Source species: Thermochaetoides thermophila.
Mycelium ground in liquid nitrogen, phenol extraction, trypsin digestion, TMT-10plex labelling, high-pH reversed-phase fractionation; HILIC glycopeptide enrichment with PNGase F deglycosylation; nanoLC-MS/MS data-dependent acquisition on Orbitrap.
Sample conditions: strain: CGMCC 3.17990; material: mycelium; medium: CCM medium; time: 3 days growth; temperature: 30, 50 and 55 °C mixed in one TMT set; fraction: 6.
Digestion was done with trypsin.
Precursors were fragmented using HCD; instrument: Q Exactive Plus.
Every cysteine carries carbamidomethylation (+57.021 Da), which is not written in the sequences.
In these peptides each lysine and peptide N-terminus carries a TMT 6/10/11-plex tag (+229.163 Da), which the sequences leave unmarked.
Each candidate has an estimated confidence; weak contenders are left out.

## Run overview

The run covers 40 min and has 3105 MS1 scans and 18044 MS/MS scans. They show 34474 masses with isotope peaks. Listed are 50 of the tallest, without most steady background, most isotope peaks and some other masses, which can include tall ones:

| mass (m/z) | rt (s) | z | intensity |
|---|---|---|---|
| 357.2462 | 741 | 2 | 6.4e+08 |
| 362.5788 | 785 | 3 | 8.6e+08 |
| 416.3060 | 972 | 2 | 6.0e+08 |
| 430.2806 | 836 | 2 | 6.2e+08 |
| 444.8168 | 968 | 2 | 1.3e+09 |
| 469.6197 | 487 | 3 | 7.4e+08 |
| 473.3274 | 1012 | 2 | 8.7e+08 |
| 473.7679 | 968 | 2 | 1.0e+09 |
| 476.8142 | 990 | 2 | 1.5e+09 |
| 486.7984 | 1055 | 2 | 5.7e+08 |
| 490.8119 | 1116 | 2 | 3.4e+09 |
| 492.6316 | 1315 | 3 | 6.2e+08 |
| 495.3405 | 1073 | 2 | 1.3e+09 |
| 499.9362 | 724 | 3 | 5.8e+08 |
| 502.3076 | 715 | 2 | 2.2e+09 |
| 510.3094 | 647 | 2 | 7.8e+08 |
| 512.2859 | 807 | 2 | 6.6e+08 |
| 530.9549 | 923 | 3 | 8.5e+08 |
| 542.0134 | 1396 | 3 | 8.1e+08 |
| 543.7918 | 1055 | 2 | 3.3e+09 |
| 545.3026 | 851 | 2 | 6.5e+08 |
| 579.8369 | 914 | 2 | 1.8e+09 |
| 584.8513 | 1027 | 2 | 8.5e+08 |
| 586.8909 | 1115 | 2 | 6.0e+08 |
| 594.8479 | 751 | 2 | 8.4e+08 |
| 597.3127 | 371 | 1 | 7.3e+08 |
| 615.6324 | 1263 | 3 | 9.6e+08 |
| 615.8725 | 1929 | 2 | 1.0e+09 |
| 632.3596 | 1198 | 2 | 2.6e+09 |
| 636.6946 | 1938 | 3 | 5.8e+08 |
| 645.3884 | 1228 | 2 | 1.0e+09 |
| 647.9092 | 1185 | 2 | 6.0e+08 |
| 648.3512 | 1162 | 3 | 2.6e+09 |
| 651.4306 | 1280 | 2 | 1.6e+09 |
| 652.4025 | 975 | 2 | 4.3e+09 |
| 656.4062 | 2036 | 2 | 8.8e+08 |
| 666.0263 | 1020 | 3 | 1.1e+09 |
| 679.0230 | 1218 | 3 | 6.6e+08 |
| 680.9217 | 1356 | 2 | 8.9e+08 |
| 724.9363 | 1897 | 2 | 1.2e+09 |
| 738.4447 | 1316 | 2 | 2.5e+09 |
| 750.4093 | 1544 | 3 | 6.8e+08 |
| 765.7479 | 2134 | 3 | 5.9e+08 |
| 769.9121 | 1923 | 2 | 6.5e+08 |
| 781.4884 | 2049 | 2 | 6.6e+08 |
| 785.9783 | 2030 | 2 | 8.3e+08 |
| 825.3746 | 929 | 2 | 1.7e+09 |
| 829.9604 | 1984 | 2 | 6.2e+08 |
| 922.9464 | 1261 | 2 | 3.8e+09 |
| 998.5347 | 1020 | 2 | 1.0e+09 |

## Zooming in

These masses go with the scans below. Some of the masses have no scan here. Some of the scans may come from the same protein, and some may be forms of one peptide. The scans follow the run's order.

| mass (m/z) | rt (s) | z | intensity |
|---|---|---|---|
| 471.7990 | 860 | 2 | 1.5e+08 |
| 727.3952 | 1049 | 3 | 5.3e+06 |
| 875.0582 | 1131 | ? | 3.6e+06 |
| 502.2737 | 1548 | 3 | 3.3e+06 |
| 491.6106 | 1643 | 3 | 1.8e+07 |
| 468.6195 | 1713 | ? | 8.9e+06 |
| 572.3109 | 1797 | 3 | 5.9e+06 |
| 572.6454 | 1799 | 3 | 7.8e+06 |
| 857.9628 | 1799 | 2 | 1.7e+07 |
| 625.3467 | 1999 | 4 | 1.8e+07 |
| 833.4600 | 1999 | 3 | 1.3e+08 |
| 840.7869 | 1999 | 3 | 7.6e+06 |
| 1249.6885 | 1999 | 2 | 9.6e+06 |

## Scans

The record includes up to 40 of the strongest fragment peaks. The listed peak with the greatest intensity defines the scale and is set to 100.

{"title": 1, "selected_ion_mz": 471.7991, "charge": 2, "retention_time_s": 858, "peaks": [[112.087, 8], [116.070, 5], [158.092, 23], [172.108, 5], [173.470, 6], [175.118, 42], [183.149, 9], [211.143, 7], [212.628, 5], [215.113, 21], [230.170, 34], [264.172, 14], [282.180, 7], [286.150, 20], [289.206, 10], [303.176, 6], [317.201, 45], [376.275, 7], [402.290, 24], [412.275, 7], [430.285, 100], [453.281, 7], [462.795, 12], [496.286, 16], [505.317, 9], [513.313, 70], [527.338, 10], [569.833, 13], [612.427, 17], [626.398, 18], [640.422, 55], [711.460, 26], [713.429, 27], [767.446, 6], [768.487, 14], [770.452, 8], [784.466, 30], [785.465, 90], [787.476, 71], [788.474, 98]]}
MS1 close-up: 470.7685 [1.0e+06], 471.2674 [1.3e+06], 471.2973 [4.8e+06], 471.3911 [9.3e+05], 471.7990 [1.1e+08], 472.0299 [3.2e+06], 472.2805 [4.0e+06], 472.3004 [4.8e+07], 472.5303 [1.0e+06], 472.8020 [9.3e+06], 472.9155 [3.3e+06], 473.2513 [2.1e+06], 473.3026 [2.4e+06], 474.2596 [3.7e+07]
Candidates, best first:
- SIPIAGR | 99%
Protein: Actin-related protein 3 (CTHT_0004610, G0RXX3, Chaetomium thermophilum)
Labelled peaks: 112.087 imm. R-NH3, 158.092 y1-NH3, 175.118 y1, 183.149 int. IP-CO, 211.143 int. IP, 215.113 y2-NH3, 230.170 intact tag, 282.180 int. PIA, 286.150 y3-NH3, 289.206 a1, 303.176 y3, 317.201 b1, 402.290 a2, 412.275 b2-H2O, 430.285 b2, 462.795 precursor-H2O^2+, 496.286 y5-NH3, 513.313 y5, 527.338 b3, 612.427 a4, 626.398 y6, 640.422 b4, 711.460 b5, 768.487 b6

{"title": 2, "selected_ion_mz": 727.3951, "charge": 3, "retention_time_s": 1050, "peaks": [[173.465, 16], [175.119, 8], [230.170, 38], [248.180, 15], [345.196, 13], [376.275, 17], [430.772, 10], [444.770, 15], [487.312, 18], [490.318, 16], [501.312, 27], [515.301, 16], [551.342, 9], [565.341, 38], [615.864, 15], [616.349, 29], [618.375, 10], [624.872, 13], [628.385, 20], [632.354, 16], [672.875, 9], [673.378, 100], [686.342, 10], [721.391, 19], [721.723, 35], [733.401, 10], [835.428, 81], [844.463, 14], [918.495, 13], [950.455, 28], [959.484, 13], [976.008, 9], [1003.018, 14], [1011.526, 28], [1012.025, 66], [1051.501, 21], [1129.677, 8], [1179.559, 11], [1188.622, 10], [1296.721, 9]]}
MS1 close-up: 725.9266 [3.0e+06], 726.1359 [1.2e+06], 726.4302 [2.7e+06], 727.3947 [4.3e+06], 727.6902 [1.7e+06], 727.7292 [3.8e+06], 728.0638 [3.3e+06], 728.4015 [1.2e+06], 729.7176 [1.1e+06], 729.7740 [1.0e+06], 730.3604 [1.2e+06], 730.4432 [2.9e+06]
Candidates, best first:
- DKWLQTN[Deamidated]GCQNK | 99%
Protein: Putative pyridoxal phosphate binding protein (CTHT_0064590, G0SG06, Chaetomium thermophilum)
Labelled peaks: 230.170 intact tag, 345.196 b1, 376.275 y1, 444.770 b3^2+, 490.318 y2, 501.312 b4^2+, 565.341 b5^2+, 615.864 b6^2+, 618.375 y3, 673.378 b7^2+, 721.391 precursor-H2O^3+, 721.723 precursor-NH3^3+, 835.428 y5, 918.495 y11^2+, 950.455 y6, 1051.501 y7, 1129.677 b5, 1179.559 y8

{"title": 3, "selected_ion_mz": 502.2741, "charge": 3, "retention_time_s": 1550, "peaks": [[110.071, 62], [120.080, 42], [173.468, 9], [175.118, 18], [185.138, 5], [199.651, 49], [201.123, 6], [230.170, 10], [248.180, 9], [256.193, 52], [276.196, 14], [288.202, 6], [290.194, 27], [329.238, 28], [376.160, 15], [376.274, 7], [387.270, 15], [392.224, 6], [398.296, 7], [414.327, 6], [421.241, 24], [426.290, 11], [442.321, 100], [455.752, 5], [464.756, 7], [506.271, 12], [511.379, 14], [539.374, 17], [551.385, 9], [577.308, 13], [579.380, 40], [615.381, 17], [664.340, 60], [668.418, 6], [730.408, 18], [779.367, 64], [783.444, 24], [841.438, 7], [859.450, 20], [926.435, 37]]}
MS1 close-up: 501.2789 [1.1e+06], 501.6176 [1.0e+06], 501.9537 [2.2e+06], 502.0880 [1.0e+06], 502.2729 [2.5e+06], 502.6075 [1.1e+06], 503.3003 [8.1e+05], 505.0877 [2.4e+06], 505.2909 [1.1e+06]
Candidates, best first:
- VLHFDSALW[Dioxidation]R | 90%
Protein: Protein transport protein SEC13 (SEC13, G0SA60, Chaetomium thermophilum)
Labelled peaks: 110.071 imm. H, 120.080 imm. F, 175.118 y1, 230.170 intact tag, 290.194 b3^2+, 329.238 b1, 376.160 y2-NH3, 414.327 a2, 421.241 b5^2+, 442.321 b2, 455.752 b6-H2O^2+, 464.756 b6^2+, 506.271 y3, 551.385 a3, 577.308 y4, 579.380 b3, 664.340 y5, 779.367 y6, 926.435 y7

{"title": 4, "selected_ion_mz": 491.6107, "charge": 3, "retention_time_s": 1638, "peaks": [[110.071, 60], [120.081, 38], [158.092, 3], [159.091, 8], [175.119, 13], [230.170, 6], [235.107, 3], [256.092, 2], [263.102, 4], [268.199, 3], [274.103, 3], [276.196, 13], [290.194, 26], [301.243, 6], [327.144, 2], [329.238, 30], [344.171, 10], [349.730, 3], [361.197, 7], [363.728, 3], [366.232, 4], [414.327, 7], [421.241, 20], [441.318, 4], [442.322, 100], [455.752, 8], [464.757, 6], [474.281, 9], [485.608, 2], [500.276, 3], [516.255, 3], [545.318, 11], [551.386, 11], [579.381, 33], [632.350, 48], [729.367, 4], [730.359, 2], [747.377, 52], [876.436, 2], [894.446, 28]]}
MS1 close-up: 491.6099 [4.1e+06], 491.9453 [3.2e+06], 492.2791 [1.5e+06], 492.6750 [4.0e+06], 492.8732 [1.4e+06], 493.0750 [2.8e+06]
Compared with scan 3, this peptide measures about 31.99 Da lighter. Shared peaks include that scan's b1, b2, b3, b3^2+, b5^2+, b6^2+ and y1. Moved by the same mass: scan 3's y3 to 474.281, y4 to 545.318, y5 to 632.350, y6 to 747.377, y7 to 894.446.
Candidates, best first:
- VLHFDSALWR | 99%
Protein: Protein transport protein SEC13 (SEC13, G0SA60, Chaetomium thermophilum)
Labelled peaks: 110.071 imm. H, 120.081 imm. F, 158.092 y1-NH3, 159.091 imm. W, 175.119 y1, 230.170 intact tag, 235.107 int. FD-CO, 256.092 int. DSA-H2O, 263.102 int. FD, 274.103 int. DSA, 290.194 b3^2+, 301.243 a1, 329.238 b1, 344.171 y2-NH3, 361.197 y2, 363.728 b4^2+, 414.327 a2, 421.241 b5^2+, 442.322 b2, 455.752 b6-H2O^2+, 464.757 b6^2+, 474.281 y3, 485.608 precursor-H2O^3+, 500.276 b7^2+, 516.255 y8^2+, 545.318 y4, 551.386 a3, 579.381 b3, 632.350 y5, 729.367 y6-H2O, 747.377 y6, 876.436 y7-H2O, 894.446 y7

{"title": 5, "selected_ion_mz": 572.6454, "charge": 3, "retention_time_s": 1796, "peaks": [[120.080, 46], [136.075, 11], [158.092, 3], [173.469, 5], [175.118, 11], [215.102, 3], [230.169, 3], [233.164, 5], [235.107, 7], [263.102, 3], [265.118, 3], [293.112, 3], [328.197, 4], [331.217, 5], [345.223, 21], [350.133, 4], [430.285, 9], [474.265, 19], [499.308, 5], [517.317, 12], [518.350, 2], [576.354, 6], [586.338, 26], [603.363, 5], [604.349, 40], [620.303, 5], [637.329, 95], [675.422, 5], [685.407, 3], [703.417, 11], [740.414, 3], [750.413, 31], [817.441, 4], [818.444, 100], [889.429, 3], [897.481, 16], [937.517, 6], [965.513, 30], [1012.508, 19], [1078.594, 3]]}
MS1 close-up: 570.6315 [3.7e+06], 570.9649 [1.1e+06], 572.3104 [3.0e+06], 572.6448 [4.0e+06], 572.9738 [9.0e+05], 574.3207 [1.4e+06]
Candidates, best first:
- TVSSVDFIYEGLR isolated at M+1 | 99%
Protein: Acetyl-CoA carboxylase-like protein (CTHT_0021690, G0S3L5, Chaetomium thermophilum)
Labelled peaks: 120.080 imm. F, 136.075 imm. Y, 158.092 y1-NH3, 175.118 y1, 215.102 int. VD, 230.169 intact tag, 235.107 int. DF-CO, 263.102 int. DF, 265.118 int. YE-CO, 293.112 int. YE, 328.197 y3-NH3, 331.217 b1, 345.223 y3, 350.133 int. YEG, 430.285 b2, 474.265 y4, 499.308 b3-H2O, 517.317 b3, 576.354 a4, 586.338 b4-H2O, 604.349 b4, 620.303 y5-NH3, 637.329 y5, 675.422 a5, 685.407 b5-H2O, 703.417 b5, 750.413 y6, 818.444 b6, 897.481 y7, 937.517 a7, 965.513 b7, 1012.508 y8, 1078.594 b8

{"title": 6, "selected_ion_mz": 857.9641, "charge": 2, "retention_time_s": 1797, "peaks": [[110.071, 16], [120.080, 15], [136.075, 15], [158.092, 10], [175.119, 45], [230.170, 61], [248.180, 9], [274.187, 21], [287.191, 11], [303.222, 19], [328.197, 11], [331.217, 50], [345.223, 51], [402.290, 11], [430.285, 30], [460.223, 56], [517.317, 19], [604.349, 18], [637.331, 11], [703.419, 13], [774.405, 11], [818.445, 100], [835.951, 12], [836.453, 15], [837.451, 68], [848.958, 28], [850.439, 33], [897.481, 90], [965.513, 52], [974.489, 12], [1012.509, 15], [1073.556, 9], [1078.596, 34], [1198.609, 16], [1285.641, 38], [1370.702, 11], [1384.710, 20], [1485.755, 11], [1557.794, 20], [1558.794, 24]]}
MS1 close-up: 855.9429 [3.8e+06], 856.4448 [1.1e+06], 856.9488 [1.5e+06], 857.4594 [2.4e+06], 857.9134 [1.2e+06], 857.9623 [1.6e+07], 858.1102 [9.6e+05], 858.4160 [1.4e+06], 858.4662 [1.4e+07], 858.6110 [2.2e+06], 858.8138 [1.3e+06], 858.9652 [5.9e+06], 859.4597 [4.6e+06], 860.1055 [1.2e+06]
Candidates, best first:
- TVSSVDFIYEGLR | 99%
Protein: Acetyl-CoA carboxylase-like protein (CTHT_0021690, G0S3L5, Chaetomium thermophilum)
Labelled peaks: 120.080 imm. F, 136.075 imm. Y, 158.092 y1-NH3, 175.119 y1, 230.170 intact tag, 303.222 a1, 328.197 y3-NH3, 331.217 b1, 345.223 y3, 402.290 a2, 430.285 b2, 517.317 b3, 604.349 b4, 637.331 y5, 703.419 b5, 818.445 b6, 848.958 precursor-H2O^2+, 897.481 y7, 965.513 b7, 1012.509 y8, 1078.596 b8, 1198.609 y10, 1285.641 y11, 1370.702 b10, 1384.710 y12

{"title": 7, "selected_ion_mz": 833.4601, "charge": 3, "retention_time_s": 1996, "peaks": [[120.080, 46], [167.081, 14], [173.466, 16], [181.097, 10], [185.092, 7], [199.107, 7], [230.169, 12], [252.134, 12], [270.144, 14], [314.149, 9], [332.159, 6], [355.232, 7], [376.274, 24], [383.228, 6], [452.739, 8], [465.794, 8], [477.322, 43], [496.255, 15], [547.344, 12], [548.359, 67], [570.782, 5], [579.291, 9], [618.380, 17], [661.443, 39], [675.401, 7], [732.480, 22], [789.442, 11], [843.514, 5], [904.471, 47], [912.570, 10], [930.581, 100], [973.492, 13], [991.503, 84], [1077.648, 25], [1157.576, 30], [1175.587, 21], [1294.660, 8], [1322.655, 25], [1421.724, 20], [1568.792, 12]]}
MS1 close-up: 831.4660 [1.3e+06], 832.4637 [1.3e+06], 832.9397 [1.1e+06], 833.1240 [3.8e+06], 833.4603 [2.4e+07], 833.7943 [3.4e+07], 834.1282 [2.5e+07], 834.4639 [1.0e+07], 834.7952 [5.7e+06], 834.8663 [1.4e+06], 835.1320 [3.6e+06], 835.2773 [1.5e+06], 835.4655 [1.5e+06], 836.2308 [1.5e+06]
Candidates, best first:
- LGFAGNDSPSFVFPTAIATK | 99%
Protein: Actin-related protein 3 (CTHT_0004610, G0RXX3, Chaetomium thermophilum)
Labelled peaks: 120.080 imm. F, 167.081 int. SP-H2O, 181.097 int. PT-H2O, 185.092 int. SP, 199.107 int. PT, 230.169 intact tag, 252.134 int. PTA-H2O, 270.144 int. PTA, 314.149 int. PSF-H2O, 332.159 int. PSF, 376.274 y1, 383.228 int. PTAI, 465.794 y7^2+, 477.322 y2, 547.344 b3, 548.359 y3, 618.380 b4, 661.443 y4, 675.401 b5, 732.480 y5, 789.442 b6, 904.471 b7, 912.570 y7-H2O, 930.581 y7, 973.492 b8-H2O, 991.503 b8, 1077.648 y8, 1157.576 b10-H2O, 1175.587 b10, 1294.660 a11, 1322.655 b11, 1421.724 b12, 1568.792 b13

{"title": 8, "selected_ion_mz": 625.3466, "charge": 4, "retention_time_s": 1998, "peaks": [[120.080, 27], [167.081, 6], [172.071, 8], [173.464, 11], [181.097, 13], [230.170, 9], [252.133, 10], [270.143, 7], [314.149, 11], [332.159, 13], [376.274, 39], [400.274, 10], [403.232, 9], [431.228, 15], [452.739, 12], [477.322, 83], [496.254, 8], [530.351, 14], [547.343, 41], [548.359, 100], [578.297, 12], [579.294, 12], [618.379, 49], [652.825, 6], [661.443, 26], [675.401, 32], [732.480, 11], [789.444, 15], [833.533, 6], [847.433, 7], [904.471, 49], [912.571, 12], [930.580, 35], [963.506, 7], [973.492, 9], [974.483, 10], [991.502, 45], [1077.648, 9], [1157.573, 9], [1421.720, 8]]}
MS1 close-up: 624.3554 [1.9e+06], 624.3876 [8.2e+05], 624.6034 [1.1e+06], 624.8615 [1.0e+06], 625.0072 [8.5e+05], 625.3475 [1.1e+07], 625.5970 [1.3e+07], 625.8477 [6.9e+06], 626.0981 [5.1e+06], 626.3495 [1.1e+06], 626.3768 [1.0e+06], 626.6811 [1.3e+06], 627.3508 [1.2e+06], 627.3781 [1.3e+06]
Same neutral mass as scan 7, in a different charge state and at about the same time. Shared peaks include scan 7's b12, y1, y2, y3, y4, y5, y7 and y8.
Candidates, best first:
- LGFAGNDSPSFVFPTAIATK | 99%
Protein: Actin-related protein 3 (CTHT_0004610, G0RXX3, Chaetomium thermophilum)
Labelled peaks: 120.080 imm. F, 172.071 int. GN, 230.170 intact tag, 252.133 int. PTA-H2O, 270.143 int. PTA, 314.149 int. PSF-H2O, 332.159 int. PSF, 376.274 y1, 400.274 b2, 431.228 int. PSFV, 477.322 y2, 530.351 y3-H2O, 547.343 b3, 548.359 y3, 578.297 int. PSFVF, 618.379 b4, 661.443 y4, 675.401 b5, 732.480 y5, 789.444 b6, 833.533 y6, 904.471 b7, 912.571 y7-H2O, 930.580 y7, 963.506 a8, 973.492 b8-H2O, 974.483 b8-NH3, 991.502 b8, 1077.648 y8, 1157.573 b10-H2O, 1421.720 b12

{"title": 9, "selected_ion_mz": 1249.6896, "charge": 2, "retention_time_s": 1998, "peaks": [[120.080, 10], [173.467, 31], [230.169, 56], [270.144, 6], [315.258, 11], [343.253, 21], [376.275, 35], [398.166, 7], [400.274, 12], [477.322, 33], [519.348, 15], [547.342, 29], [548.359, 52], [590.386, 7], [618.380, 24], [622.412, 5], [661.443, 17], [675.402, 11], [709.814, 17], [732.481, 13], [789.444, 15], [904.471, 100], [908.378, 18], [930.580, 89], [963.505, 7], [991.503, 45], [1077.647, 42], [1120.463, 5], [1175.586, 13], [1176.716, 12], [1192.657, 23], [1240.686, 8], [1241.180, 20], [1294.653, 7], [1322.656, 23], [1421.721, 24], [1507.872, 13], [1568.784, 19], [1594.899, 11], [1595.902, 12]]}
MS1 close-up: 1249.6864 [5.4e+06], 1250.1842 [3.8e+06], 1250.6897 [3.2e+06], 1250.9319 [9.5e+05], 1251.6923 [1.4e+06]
Same neutral mass as scan 7, in a different charge state and at about the same time. The peaks in common include scan 7's b13, y1, y2, y3, y4, y5, y7 and y8.
Candidates, best first:
- LGFAGNDSPSFVFPTAIATK | 99%
Protein: Actin-related protein 3 (CTHT_0004610, G0RXX3, Chaetomium thermophilum)
Labelled peaks: 120.080 imm. F, 230.169 intact tag, 270.144 int. PTA, 315.258 a1, 343.253 b1, 376.275 y1, 400.274 b2, 477.322 y2, 519.348 a3, 547.342 b3, 548.359 y3, 590.386 a4, 618.380 b4, 661.443 y4, 675.402 b5, 732.481 y5, 789.444 b6, 904.471 b7, 930.580 y7, 963.505 a8, 991.503 b8, 1077.647 y8, 1175.586 b10, 1176.716 y9, 1240.686 precursor-H2O^2+, 1241.180 precursor-NH3^2+, 1294.653 a11, 1322.656 b11, 1421.721 b12, 1507.872 y12, 1568.784 b13, 1594.899 y13, 1595.902 y13 isotope

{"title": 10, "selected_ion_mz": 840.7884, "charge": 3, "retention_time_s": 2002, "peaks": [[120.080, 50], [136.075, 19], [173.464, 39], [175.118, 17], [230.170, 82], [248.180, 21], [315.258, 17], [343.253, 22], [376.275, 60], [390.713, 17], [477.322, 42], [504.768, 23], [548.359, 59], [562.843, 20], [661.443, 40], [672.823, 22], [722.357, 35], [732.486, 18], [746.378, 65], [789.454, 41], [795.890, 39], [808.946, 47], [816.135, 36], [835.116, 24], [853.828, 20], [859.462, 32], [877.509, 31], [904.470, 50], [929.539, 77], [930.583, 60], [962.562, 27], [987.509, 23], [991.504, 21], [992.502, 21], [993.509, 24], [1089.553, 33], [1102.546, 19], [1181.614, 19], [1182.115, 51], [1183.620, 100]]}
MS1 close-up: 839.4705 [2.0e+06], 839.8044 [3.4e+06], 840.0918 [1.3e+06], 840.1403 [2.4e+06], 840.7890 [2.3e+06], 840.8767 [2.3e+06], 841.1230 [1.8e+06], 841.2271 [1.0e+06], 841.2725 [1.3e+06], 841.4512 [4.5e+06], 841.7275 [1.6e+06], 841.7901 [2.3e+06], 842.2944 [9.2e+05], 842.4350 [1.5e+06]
Candidates, best first: not identified

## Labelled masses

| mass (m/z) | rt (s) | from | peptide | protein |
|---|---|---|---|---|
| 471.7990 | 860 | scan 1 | SIPIAGR | Actin-related protein 3 (G0RXX3) |
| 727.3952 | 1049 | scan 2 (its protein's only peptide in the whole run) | DKWLQTN[Deamidated]GCQNK | Putative pyridoxal phosphate binding protein (G0SG06) (rests on one peptide) |
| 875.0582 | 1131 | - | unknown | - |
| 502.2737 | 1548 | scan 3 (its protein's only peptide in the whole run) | VLHFDSALW[Dioxidation]R | SEC13 (rests on one peptide) |
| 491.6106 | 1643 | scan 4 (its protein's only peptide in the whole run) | VLHFDSALWR | SEC13 (rests on one peptide) |
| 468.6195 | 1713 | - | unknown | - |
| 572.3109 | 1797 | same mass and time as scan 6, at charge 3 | TVSSVDFIYEGLR | Acetyl-CoA carboxylase-like protein (G0S3L5) |
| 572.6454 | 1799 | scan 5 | TVSSVDFIYEGLR isolated at M+1 | Acetyl-CoA carboxylase-like protein (G0S3L5) |
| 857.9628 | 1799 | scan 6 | TVSSVDFIYEGLR | Acetyl-CoA carboxylase-like protein (G0S3L5) |
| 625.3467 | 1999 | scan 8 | LGFAGNDSPSFVFPTAIATK | Actin-related protein 3 (G0RXX3) |
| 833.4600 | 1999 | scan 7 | LGFAGNDSPSFVFPTAIATK | Actin-related protein 3 (G0RXX3) |
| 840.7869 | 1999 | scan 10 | unknown | - |
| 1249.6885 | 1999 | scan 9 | LGFAGNDSPSFVFPTAIATK | Actin-related protein 3 (G0RXX3) |

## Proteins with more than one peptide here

- Scans 1, 7, 8 and 9: 2 peptides of Actin-related protein 3 (CTHT_0004610, G0RXX3, Chaetomium thermophilum). These scans cover residues 19-38 and 216-222 of its 438 residues.